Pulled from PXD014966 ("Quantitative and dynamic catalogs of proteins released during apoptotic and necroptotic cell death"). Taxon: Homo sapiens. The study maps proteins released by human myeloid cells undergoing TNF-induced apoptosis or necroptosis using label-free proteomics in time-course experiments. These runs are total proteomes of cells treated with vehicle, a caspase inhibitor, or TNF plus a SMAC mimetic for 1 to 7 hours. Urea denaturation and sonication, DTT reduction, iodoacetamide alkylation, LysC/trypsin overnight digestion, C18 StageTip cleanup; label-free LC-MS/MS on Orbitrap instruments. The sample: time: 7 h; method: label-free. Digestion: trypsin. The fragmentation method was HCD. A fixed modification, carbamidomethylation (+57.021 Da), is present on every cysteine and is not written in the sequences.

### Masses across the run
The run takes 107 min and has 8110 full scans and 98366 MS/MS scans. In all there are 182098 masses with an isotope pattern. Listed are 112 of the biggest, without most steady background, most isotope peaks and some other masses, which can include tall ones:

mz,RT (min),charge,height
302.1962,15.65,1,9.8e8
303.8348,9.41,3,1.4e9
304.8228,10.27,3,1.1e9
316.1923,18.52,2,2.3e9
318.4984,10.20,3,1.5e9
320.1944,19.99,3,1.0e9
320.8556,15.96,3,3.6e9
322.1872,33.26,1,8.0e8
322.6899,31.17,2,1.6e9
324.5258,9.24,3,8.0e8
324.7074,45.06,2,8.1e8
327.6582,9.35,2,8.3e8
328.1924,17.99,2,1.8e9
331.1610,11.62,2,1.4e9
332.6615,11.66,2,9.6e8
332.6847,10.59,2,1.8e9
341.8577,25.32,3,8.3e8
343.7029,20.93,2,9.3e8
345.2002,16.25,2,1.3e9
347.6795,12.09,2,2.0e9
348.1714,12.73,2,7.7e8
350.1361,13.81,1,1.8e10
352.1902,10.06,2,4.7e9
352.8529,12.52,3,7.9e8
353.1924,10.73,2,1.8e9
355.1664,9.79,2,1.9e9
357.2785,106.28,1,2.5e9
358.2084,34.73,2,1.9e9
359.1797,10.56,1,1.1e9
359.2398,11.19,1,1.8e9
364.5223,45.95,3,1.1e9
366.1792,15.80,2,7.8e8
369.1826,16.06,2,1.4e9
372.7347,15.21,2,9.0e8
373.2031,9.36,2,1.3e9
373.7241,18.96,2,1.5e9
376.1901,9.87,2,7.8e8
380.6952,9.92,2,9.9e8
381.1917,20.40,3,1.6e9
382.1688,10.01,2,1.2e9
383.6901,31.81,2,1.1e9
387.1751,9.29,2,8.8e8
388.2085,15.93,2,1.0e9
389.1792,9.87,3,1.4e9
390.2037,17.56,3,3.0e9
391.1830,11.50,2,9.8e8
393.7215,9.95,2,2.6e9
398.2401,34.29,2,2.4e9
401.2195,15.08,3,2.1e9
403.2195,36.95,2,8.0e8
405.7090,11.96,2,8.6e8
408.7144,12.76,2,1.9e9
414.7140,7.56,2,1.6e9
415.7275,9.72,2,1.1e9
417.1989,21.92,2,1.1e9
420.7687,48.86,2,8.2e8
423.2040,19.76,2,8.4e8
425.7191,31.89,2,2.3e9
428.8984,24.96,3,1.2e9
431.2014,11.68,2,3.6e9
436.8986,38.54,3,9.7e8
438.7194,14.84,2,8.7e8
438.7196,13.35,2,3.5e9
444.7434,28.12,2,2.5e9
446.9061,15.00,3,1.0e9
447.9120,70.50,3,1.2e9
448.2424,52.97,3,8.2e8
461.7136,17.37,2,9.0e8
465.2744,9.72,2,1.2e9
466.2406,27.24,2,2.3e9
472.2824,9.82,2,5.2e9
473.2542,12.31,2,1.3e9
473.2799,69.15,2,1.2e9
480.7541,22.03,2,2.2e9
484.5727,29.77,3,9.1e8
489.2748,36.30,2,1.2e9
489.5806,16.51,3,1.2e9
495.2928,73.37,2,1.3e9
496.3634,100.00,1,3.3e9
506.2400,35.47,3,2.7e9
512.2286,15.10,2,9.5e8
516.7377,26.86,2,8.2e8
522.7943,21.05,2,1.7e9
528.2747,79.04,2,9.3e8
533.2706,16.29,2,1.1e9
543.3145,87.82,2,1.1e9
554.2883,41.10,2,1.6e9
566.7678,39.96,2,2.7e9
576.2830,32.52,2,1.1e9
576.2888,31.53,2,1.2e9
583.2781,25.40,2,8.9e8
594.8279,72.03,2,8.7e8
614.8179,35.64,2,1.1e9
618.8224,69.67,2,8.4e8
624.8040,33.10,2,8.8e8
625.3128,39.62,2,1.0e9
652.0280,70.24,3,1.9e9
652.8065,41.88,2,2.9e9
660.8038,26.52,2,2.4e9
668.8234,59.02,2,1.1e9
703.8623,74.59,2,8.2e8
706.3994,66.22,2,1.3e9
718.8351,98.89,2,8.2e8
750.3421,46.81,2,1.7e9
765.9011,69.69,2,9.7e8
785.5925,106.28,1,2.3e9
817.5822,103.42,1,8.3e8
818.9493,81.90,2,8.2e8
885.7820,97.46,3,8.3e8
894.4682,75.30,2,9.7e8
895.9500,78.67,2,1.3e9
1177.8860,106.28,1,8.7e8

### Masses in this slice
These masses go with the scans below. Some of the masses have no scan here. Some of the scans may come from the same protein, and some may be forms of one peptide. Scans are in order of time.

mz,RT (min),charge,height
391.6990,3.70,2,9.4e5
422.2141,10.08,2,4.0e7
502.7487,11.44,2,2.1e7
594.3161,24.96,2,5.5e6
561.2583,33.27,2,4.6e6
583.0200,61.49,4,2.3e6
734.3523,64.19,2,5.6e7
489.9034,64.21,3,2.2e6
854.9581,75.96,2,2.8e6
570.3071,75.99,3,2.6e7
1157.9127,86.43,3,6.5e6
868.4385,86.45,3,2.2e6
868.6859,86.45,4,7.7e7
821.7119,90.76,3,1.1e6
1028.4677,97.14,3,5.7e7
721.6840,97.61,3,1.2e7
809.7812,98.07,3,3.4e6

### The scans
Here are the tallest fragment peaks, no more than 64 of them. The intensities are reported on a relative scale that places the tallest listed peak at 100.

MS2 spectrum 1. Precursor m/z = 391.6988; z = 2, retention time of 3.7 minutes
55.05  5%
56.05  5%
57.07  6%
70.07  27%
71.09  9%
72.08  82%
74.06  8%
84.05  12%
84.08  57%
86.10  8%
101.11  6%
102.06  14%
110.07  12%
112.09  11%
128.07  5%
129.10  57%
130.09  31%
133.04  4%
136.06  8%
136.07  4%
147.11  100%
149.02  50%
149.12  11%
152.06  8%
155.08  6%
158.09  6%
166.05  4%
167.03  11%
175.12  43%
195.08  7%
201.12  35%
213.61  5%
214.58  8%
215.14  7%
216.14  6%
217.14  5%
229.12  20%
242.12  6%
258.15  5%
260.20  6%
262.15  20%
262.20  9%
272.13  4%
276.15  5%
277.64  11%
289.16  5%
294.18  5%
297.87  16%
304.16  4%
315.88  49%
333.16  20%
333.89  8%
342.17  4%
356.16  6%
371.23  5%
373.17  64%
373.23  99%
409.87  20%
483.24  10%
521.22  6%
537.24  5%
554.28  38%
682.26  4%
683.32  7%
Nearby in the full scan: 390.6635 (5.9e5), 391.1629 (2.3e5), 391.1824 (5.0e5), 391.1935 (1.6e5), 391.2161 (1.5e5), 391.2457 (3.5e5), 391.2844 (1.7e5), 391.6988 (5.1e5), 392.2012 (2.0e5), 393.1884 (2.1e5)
Best candidate: VEAGHNR - secure
Annotation:
V immonium	72.08
E-H2O immonium	84.05
E immonium	102.06
H immonium	110.07
R-NH3 immonium	112.09
y1-NH3	158.09
y1	175.12
a2	201.12
b2	229.12
y4^2	242.12
y2-NH3	272.13
y5^2	277.64
y2	289.16
y6-H2O^2	333.16
y4	483.24
y5	554.28
y6	683.32

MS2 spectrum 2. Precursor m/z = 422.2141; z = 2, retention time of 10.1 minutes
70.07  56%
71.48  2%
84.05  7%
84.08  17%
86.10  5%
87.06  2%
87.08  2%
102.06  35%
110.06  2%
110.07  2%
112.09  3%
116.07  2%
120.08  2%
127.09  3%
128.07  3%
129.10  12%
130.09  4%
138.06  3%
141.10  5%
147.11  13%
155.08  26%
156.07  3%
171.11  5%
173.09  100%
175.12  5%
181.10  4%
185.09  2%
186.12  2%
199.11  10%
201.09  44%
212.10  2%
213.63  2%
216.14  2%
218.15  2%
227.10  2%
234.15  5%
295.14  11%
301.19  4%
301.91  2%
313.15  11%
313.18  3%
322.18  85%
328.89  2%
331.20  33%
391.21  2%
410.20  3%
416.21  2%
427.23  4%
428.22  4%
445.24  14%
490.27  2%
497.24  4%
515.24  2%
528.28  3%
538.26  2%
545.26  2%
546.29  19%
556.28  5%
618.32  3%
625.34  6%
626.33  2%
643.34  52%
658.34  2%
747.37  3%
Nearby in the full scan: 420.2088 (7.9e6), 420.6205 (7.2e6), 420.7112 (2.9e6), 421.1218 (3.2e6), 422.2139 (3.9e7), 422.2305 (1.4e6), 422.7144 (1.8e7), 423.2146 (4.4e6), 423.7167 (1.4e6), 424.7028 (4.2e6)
Best candidate: AEPTNPSK - secure
Annotation:
P immonium	70.07
E-H2O immonium	84.05
K-NH3 immonium	84.08
N immonium	87.06
E immonium	102.06
y1-H2O	129.10
y1-NH3	130.09
y1	147.11
int(PT-CO)	171.11
a2	173.09
int(PT-H2O)	181.10
int(PS)	185.09
int(PT)	199.11
b2	201.09
int(NP)	212.10
y2-H2O	216.14
int(EP)	227.10
y2	234.15
y3-H2O	313.18
y6^2	322.18
y3	331.20
int(PTNP)	410.20
y4-H2O	427.23
y4-NH3	428.22
y4	445.24
int(PTNPS)	497.24
y5-H2O	528.28
y5	546.29
y6-H2O	625.34
y6	643.34

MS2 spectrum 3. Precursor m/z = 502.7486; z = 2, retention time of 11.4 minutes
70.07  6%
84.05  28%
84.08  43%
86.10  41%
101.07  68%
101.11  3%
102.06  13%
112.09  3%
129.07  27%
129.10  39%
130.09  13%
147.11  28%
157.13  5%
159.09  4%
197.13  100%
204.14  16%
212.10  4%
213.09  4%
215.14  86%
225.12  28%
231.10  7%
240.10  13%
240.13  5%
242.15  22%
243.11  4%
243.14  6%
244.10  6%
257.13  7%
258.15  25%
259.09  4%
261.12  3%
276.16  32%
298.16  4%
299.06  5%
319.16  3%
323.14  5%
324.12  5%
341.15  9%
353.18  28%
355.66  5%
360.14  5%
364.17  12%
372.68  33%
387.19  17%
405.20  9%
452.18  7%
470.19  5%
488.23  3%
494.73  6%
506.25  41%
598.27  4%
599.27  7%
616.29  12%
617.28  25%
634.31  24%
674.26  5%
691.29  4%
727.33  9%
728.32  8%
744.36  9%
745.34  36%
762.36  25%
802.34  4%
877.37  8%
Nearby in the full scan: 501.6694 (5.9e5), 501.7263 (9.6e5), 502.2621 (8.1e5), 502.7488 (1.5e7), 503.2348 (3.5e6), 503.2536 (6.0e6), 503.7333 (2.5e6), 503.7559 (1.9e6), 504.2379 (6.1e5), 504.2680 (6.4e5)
Best candidate: EIQQTEEK - secure
Annotation:
E-H2O immonium	84.05
K-NH3 immonium	84.08
L/I immonium	86.10
Q immonium	101.07
K immonium	101.11
a1	102.06
y1-H2O	129.10
y1-NH3	130.09
y1	147.11
int(TE-H2O)	213.09
a2	215.14
b2-H2O	225.12
int(TE)	231.10
int(IQ)	242.15
b2	243.14
int(QQ)	257.13
y2-H2O	258.15
int(EE)	259.09
y2	276.16
b3-H2O	353.18
int(TEE)	360.14
y6-H2O^2	372.68
y3-H2O	387.19
y3	405.20
y4-H2O	488.23
y4	506.25
y5-H2O	616.29
y5-NH3	617.28
y5	634.31
y6-H2O	744.36
y6-NH3	745.34
y6	762.36
Probable co-eluting peptide: KWQDEDGK (2+), giving y2 204.14, y3 319.16, y6 691.29, b6 802.34, y7 877.37

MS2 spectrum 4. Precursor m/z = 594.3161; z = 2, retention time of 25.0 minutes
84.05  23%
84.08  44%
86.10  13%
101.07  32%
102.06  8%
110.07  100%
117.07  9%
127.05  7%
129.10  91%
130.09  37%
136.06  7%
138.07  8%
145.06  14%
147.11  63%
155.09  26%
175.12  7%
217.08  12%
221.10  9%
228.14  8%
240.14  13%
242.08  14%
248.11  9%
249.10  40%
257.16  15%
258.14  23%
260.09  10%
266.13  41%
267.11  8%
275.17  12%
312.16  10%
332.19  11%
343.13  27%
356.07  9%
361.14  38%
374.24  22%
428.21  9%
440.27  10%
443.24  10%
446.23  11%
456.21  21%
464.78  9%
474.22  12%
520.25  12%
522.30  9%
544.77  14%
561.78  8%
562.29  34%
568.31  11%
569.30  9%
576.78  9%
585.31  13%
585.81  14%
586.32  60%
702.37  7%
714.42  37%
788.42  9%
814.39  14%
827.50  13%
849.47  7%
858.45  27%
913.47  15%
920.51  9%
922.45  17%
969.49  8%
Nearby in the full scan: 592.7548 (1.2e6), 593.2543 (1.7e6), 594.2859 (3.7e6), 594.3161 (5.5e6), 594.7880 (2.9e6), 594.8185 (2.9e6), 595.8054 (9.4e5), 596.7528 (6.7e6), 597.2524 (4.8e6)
Best candidate: GSDTIKPDVQK - secure
Annotation:
Q-NH3 immonium	84.05
K-NH3 immonium	84.08
L/I immonium	86.10
Q immonium	101.07
a2	117.07
b2-H2O	127.05
y1-H2O	129.10
y1-NH3	130.09
b2	145.06
y1	147.11
int(DT)	217.08
int(VQ)	228.14
b3-H2O	242.08
y2-H2O	257.16
y2-NH3	258.14
b3	260.09
y2	275.17
int(PDV)	312.16
b4-H2O	343.13
b4	361.14
y3	374.24
a5	446.23
b5-H2O	456.21
y8^2	464.78
b5	474.22
y9^2	522.30
y5-H2O	568.31
precursor-H2O^2	585.31
precursor-NH3^2	585.81
y5	586.32
y6	714.42
b8	814.39
y7	827.50
b9	913.47

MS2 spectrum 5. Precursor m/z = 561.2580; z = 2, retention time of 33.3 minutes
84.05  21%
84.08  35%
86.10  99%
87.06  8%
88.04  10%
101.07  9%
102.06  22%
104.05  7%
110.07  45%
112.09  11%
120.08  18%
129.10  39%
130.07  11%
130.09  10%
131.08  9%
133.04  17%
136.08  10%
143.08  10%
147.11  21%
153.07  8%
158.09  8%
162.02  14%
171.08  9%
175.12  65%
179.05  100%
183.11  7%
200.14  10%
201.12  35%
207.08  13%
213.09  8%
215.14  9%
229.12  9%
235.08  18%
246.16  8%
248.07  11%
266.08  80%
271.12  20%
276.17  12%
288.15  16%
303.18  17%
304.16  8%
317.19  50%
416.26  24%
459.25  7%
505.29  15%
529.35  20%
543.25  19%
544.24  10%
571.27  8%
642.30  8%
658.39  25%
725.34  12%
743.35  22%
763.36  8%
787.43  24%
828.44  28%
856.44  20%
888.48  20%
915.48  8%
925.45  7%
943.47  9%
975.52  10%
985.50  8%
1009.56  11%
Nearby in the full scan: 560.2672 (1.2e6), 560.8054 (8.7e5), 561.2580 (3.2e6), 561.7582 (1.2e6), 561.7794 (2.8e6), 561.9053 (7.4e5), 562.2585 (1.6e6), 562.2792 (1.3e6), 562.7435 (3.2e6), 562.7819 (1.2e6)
Best candidate: MRPGEATLSC - secure
Annotation:
E-H2O immonium	84.05
L/I immonium	86.10
E immonium	102.06
M immonium	104.05
R-NH3 immonium	112.09
C(cam) immonium	133.04
y1	179.05
y2-H2O	248.07
y2	266.08
b2-NH3	271.12
b2	288.15
b5	571.27
b6	642.30
b7-H2O	725.34
b7	743.35
a8	828.44
b8	856.44
a9	915.48
b9-H2O	925.45
b9	943.47
Probable co-eluting peptide: M(+15.99)STEEIIQR (2+), giving y1 175.12, b2 235.08, y2 303.18, y3 416.26, y4 529.35, y5 658.39, y6 787.43, y7 888.48, y8 975.52

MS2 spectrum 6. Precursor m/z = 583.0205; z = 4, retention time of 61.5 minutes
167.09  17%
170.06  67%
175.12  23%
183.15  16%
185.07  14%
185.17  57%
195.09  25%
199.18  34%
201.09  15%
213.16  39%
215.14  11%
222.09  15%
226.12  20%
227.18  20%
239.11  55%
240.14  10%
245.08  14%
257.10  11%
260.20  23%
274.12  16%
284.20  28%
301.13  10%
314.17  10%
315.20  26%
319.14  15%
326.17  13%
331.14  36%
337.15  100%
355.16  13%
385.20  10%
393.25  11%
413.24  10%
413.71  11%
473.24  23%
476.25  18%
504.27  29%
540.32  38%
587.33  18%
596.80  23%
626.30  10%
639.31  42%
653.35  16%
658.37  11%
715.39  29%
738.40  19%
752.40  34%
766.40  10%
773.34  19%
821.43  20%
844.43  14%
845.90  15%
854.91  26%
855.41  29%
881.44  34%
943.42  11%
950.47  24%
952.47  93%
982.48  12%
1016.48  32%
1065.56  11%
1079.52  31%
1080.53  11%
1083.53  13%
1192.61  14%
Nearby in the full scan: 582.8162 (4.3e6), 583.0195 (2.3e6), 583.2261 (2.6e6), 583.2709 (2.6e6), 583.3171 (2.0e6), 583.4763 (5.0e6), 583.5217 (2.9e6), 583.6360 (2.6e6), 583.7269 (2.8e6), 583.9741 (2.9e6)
Best candidate: EN(-17.03)GVTHPIDYHTTDYVDEIK - outside chance
Annotation:
y2	260.20
y4	504.27
y6	766.40
b14-H2O^2	773.34
y14-H2O^2	845.90
y14^2	854.91
y14^2 iso1	855.41
y7	881.44
y8	982.48
y9	1083.53

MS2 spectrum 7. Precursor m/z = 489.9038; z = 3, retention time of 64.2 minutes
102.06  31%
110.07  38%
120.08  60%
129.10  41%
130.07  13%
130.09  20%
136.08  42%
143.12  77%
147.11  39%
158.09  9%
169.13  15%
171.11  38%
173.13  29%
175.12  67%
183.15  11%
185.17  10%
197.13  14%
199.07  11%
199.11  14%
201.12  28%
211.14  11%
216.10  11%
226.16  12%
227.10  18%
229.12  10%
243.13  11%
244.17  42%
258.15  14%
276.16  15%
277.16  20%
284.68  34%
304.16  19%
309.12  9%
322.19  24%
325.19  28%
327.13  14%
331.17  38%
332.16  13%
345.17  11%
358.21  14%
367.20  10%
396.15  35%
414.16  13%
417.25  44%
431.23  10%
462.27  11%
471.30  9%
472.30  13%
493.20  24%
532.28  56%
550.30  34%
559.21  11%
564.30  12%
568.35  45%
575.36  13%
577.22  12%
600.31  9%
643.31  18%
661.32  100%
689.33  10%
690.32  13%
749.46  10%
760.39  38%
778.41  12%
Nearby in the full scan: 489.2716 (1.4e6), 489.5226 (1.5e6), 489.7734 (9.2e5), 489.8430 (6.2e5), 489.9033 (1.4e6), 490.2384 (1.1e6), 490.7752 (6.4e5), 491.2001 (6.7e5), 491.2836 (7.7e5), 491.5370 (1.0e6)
Best candidate: ESQSYLVEDLER - secure
Annotation:
a1	102.06
Y immonium	136.08
y1-NH3	158.09
y1	175.12
b2-H2O	199.07
y2	304.16
b3-H2O	327.13
b4-H2O	414.16
y3	417.25
y4	532.28
y5-H2O	643.31
y5	661.32
b6-H2O	690.32
y6	760.39

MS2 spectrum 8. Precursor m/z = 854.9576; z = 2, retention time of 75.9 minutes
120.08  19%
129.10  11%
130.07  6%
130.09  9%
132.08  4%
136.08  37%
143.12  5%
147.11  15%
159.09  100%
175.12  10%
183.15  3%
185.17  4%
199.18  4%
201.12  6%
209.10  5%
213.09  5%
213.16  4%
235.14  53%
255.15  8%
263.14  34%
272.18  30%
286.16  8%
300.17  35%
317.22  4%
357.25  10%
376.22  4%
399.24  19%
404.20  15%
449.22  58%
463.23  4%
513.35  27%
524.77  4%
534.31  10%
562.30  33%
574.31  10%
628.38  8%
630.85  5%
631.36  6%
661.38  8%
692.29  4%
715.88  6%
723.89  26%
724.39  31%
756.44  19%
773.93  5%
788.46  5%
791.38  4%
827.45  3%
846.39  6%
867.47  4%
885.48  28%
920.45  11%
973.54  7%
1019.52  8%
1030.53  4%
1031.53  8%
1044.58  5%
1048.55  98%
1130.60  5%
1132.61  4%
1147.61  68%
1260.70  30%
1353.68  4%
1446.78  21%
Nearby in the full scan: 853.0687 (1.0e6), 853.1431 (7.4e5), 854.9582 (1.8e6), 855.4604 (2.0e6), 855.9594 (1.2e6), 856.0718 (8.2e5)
Best candidate: YVWLVYEQDRPLK - secure
Annotation:
y1-H2O	129.10
y1-NH3	130.09
Y immonium	136.08
y1	147.11
W immonium	159.09
int(LV-CO)	185.17
int(LV)	213.16
a2	235.14
b2	263.14
int(WL-CO)	272.18
int(VW)	286.16
int(WL)	300.17
y3	357.25
int(LVY)	376.22
int(VWL)	399.24
b3	449.22
y4	513.35
y8^2	524.77
a4	534.31
b4	562.30
y9^2	574.31
y5	628.38
y10^2	630.85
y10^2 iso1	631.36
b5	661.38
y11^2	723.89
y11^2 iso1	724.39
y6	756.44
y7-H2O	867.47
y7	885.48
y8-H2O	1030.53
y8-NH3	1031.53
y8	1048.55
y9-NH3	1130.60
y9	1147.61
y10	1260.70
y11	1446.78

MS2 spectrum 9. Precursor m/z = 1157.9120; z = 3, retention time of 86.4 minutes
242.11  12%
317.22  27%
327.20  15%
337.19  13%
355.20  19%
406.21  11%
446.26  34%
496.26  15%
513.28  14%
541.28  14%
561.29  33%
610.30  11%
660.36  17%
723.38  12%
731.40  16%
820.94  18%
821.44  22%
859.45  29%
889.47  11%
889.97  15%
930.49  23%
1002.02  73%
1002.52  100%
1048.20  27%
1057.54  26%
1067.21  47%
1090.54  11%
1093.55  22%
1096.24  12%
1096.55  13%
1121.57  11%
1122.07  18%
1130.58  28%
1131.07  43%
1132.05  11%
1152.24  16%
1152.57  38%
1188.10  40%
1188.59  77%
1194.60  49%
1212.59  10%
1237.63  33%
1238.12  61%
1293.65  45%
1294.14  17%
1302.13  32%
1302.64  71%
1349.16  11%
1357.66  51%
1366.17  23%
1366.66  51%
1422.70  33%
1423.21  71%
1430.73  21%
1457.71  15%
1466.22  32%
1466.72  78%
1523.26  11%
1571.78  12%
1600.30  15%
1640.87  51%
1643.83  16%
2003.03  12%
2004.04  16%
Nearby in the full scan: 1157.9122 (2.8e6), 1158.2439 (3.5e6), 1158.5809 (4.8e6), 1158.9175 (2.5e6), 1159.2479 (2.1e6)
Best candidate: WSGPLSLQEVDEQPQHPLHVTYAGAAVDELGK - secure
Annotation:
int(SGP)	242.11
y3	317.22
int(SGPL)	355.20
y4	446.26
a5	513.28
b5	541.28
y5	561.29
b6-H2O	610.30
y6	660.36
b7-H2O	723.38
y7	731.40
y16^2	820.94
y16^2 iso1	821.44
y9	859.45
y17^2	889.47
y17^2 iso1	889.97
y10	930.49
y19^2	1002.02
y19^2 iso1	1002.52
y20-NH3^2	1057.54
y11	1093.55
y21-H2O^2	1121.57
y21-NH3^2	1122.07
y21^2	1130.58
y21^2 iso1	1131.07
precursor-NH3^3	1152.24
precursor-NH3^3 iso1	1152.57
y22^2	1188.10
y22^2 iso1	1188.59
y12	1194.60
b11	1212.59
y23^2	1237.63
y23^2 iso1	1238.12
y24^2	1302.13
y24^2 iso1	1302.64
y25-NH3^2	1357.66
y25^2	1366.17
y25^2 iso1	1366.66
y26^2	1422.70
y26^2 iso1	1423.21
y14	1430.73
y27-NH3^2	1457.71
y27^2	1466.22
y27^2 iso1	1466.72
y16	1640.87
y19	2003.03
y19 iso1	2004.04

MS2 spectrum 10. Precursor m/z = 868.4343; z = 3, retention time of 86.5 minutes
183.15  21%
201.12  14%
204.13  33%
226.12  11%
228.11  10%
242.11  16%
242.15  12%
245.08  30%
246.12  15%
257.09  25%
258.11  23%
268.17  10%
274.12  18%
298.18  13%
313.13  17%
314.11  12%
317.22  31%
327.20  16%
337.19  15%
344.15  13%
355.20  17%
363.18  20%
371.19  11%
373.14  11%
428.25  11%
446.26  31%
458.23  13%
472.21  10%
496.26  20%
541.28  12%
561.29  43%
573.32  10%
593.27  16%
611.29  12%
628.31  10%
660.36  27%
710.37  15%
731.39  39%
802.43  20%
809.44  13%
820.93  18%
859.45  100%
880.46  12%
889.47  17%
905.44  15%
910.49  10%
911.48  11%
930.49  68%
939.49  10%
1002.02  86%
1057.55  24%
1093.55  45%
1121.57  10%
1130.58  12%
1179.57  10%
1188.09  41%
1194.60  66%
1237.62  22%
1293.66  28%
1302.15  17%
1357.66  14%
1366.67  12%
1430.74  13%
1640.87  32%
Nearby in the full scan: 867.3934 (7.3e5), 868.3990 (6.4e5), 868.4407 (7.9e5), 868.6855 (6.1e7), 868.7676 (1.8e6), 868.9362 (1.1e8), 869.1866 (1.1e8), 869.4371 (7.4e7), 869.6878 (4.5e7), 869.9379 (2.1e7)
Relative to scan 9, this peptide measures about 868.43 Da lighter. The two peak together, so the shorter may have broken off the longer in the ion source. Recurring here: that scan's y14, y16, y16^2, y17^2, y19^2, y21^2, y22^2 and y23^2.
Best candidate: EVDEQPQHPLHVTYAGAAVDELGK - probable
Annotation:
a2	201.12
y2	204.13
int(QP)	226.12
int(AAV)	242.15
int(DE)	245.08
int(EQ)	258.11
y3	317.22
b3	344.15
int(PQH)	363.18
int(DEQ)	373.14
y4-H2O	428.25
y4	446.26
int(VDEQ)	472.21
y5	561.29
int(PQHPL)	573.32
y6	660.36
int(PQHPLH)	710.37
y7	731.39
y8	802.43
y16^2	820.93
y9	859.45
y17-H2O^2	880.46
y17^2	889.47
y10	930.49
y19^2	1002.02
y20-NH3^2	1057.55
y11	1093.55
y21-H2O^2	1121.57
y21^2	1130.58
y22-NH3^2	1179.57
y22^2	1188.09
y12	1194.60
y23^2	1237.62
y13	1293.66
precursor^2	1302.15
y14	1430.74
y16	1640.87

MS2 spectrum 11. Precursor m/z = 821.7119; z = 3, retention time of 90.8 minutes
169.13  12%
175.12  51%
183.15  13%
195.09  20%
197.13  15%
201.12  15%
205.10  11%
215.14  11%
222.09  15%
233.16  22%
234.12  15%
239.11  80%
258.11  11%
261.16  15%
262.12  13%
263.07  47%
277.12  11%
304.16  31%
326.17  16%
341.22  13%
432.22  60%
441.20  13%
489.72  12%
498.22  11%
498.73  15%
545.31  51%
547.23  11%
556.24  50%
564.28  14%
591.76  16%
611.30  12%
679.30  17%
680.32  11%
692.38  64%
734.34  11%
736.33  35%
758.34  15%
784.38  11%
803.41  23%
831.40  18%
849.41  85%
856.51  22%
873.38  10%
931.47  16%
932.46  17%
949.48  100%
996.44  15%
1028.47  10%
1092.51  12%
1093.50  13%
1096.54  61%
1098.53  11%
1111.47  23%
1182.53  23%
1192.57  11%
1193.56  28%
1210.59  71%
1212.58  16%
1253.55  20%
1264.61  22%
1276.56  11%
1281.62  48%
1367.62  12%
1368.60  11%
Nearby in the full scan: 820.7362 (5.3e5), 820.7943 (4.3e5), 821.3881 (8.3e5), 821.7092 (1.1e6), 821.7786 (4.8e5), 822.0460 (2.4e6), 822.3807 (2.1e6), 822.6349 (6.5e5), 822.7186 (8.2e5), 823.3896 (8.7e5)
Best candidate: THPVEDGIM(+15.99)DAANFEQFLQER - secure
Annotation:
int(PV-CO)	169.13
y1	175.12
int(PV)	197.13
int(FL-CO)	233.16
b2	239.11
int(EQ)	258.11
int(FL)	261.16
int(M(+15.99)D)	263.07
int(FE)	277.12
y2	304.16
int(PVE)	326.17
y3	432.22
int(PVED)	441.20
b9-H2O^2	489.72
int(PVEDG)	498.22
b9^2	498.73
y4	545.31
b10-H2O^2	547.23
b10^2	556.24
b5	564.28
b11^2	591.76
int(PVEDGI)	611.30
b6	679.30
y5	692.38
b7	736.33
y6-NH3	803.41
b8-H2O	831.40
b8	849.41
y7-H2O	931.47
y7	949.48
b9	996.44
y8	1096.54
b10	1111.47
y9-H2O	1192.57
y9-NH3	1193.56
y9	1210.59
b12	1253.55
y10	1281.62

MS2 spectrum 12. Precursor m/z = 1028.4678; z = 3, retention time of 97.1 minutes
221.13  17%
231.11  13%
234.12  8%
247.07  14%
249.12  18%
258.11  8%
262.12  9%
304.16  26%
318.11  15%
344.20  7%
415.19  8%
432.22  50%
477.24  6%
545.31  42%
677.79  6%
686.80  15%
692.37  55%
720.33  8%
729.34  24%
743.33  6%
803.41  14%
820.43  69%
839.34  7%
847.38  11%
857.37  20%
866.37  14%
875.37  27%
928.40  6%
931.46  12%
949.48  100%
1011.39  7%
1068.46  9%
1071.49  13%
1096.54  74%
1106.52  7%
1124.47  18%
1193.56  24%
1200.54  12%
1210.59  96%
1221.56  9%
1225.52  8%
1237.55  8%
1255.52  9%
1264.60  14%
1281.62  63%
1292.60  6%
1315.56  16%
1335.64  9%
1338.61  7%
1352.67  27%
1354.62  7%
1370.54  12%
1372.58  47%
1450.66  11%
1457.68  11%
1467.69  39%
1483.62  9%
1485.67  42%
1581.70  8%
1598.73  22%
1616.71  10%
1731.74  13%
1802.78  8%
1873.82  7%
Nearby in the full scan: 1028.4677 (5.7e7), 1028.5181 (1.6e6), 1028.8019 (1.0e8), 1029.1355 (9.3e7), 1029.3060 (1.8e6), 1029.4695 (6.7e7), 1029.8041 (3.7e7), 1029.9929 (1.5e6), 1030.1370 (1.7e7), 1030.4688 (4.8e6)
Relative to scan 11, this peptide measures about 620.27 Da heavier. Shared peaks include that scan's y2, y3, y4, y5, y7, y8, y9 and y10. Moved by the same mass, divided by the ion's charge: scan 11's b9 to 1616.71 (b14 here), b10 to 1731.74 (b15 here), b10^2 to 866.37 (b15^2 here), b12 to 1873.82 (b17 here).
Best candidate: FTLDCTHPVEDGIMDAANFEQFLQER - secure
Annotation:
a2	221.13
b2-H2O	231.11
int(NF-CO)	234.12
int(MD)	247.07
b2	249.12
int(EQ)	258.11
int(NF)	262.12
y2	304.16
int(MDA)	318.11
b3-H2O	344.20
y3-NH3	415.19
y3	432.22
b4	477.24
y4	545.31
b12-H2O^2	677.79
b12^2	686.80
y5	692.37
b13^2	743.33
y6-NH3	803.41
y6	820.43
a7	847.38
b7-H2O	857.37
b15^2	866.37
b7	875.37
b17-H2O^2	928.40
y7-H2O	931.46
y7	949.48
b9	1071.49
y8	1096.54
y9-NH3	1193.56
b10	1200.54
y9	1210.59
y10-NH3	1264.60
y10	1281.62
b11	1315.56
y11-NH3	1335.64
y11	1352.67
b12	1372.58
y12-NH3	1450.66
a13	1457.68
y12	1467.69
b13	1485.67
y13-NH3	1581.70
y13	1598.73
b14	1616.71
b15	1731.74
b16	1802.78
b17	1873.82

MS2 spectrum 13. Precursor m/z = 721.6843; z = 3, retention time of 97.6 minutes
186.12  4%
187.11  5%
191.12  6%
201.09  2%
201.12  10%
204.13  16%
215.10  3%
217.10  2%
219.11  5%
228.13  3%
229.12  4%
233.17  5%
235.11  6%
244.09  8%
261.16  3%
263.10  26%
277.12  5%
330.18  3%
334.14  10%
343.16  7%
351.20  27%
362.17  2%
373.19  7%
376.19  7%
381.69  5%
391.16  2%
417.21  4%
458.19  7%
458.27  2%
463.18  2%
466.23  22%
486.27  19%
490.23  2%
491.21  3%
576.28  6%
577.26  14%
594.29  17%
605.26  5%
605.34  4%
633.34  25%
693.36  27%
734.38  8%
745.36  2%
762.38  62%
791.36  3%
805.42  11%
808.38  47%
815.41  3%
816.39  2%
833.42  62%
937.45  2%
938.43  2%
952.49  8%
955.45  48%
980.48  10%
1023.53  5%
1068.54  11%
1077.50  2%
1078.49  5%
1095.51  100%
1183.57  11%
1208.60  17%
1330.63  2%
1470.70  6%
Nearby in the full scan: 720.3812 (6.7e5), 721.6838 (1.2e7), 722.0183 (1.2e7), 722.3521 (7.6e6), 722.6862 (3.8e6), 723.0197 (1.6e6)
Best candidate: RSELFEAFDLFDVQDFGK - secure
Annotation:
y2-H2O	186.12
y2-NH3	187.11
int(AF-CO)	191.12
int(DL-CO)	201.12
y2	204.13
int(DV)	215.10
int(AF)	219.11
int(VQ)	228.13
int(DL)	229.12
int(LF-CO)	233.17
int(FD-CO)	235.11
int(QD)	244.09
int(LF)	261.16
int(FD)	263.10
int(FE)	277.12
int(AFD)	334.14
int(DVQ)	343.16
y3	351.20
int(FDV)	362.17
b3	373.19
int(FDL)	376.19
b6^2	381.69
int(QDF)	391.16
b7^2	417.21
int(DVQD)	458.19
a4	458.27
int(EAFD)	463.18
y4	466.23
b4	486.27
int(FDVQ)	490.23
int(DLFD)	491.21
y5-H2O	576.28
y5-NH3	577.26
y5	594.29
a5	605.34
b5	633.34
y6	693.36
a6	734.38
b6-NH3	745.36
b6	762.38
y7-NH3	791.36
a7	805.42
y7	808.38
b7-H2O	815.41
b7-NH3	816.39
b7	833.42
y8-H2O	937.45
y8-NH3	938.43
a8	952.49
y8	955.45
b8	980.48
y9	1068.54
b9-H2O	1077.50
b9-NH3	1078.49
b9	1095.51
y10	1183.57
b10	1208.60
y11	1330.63
b12	1470.70

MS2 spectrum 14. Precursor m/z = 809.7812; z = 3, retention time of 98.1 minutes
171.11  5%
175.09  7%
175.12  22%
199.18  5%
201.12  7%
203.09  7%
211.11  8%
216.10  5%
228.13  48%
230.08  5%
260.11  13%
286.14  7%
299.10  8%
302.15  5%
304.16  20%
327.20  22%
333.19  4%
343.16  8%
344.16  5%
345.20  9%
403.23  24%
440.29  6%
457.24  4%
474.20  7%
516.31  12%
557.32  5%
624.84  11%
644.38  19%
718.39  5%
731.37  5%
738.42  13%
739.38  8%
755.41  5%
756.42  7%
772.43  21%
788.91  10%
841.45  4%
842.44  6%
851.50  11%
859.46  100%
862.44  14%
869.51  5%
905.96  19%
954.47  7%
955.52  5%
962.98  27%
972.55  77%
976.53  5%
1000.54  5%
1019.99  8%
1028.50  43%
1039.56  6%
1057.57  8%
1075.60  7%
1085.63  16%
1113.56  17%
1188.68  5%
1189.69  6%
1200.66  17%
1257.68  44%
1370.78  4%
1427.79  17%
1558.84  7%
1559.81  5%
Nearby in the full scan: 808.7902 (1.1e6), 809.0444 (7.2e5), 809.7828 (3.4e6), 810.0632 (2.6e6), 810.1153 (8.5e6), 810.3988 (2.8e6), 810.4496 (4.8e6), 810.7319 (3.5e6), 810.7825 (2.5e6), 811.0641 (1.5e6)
Best candidate: VQVLTAGSLMGLGDIISQQLVER - secure
Annotation:
int(GL)	171.11
y1	175.12
int(SL)	201.12
b2-NH3	211.11
int(SQ)	216.10
b2	228.13
int(LGD)	286.14
int(LMG)	302.15
y2	304.16
b3	327.20
int(GLGD)	343.16
int(SQQ)	344.16
y3	403.23
b4	440.29
int(ISQQ)	457.24
y4	516.31
y5	644.38
b8-H2O	738.42
y6-NH3	755.41
b8	756.42
y6	772.43
y7-H2O	841.45
y7-NH3	842.44
b9-H2O	851.50
y7	859.46
b9	869.51
y8-NH3	955.52
y8	972.55
b10	1000.54
b11-H2O	1039.56
b11	1057.57
y9	1085.63
y10	1200.66
y11	1257.68
y12	1370.78
y13	1427.79
y14	1558.84

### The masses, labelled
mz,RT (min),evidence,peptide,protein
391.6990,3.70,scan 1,VEAGHNR,GOLGA3
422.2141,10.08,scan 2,AEPTNPSK,PYCARD
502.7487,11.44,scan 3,EIQQTEEK,VAV1
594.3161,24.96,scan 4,GSDTIKPDVQK,PRDX1
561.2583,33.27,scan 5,MRPGEATLSC,WDR4
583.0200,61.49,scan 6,EN(-17.03)GVTHPIDYHTTDYVDEIK (only a guess),"VAT1, if the peptide is right"
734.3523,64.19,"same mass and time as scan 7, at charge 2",ESQSYLVEDLER,PYCARD
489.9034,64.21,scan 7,ESQSYLVEDLER,PYCARD
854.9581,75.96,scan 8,YVWLVYEQDRPLK,PEBP1
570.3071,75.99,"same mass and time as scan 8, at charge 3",YVWLVYEQDRPLK,PEBP1
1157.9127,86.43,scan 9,WSGPLSLQEVDEQPQHPLHVTYAGAAVDELGK,PEBP1
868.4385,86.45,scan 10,EVDEQPQHPLHVTYAGAAVDELGK,PEBP1
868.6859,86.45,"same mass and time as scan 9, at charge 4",WSGPLSLQEVDEQPQHPLHVTYAGAAVDELGK,PEBP1
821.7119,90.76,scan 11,THPVEDGIM(+15.99)DAANFEQFLQER,RPL22
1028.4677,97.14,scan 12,FTLDCTHPVEDGIMDAANFEQFLQER,RPL22
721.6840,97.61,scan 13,RSELFEAFDLFDVQDFGK,VAV1
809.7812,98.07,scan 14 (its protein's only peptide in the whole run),VQVLTAGSLMGLGDIISQQLVER,MPV17 (rests on one peptide)

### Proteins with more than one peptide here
- Scans 2 and 7: 2 peptides of Apoptosis-associated speck-like protein containing a CARD (PYCARD, Q9ULZ3). These scans cover residues 151-158 and 183-194 of its 195 residues.
- Scans 3 and 13: 2 peptides of Proto-oncogene vav (VAV1, P15498). These scans cover residues 90-107 and 201-208 of its 845 residues.
- Scans 8, 9 and 10: 3 peptides of Phosphatidylethanolamine-binding protein 1 (PEBP1, P30086). These scans cover residues 8-39 and 120-132 of its 187 residues.
- Scans 11 and 12: 2 peptides of Large ribosomal subunit protein eL22 (RPL22, P35268). These scans cover residues 21-46 of its 128 residues.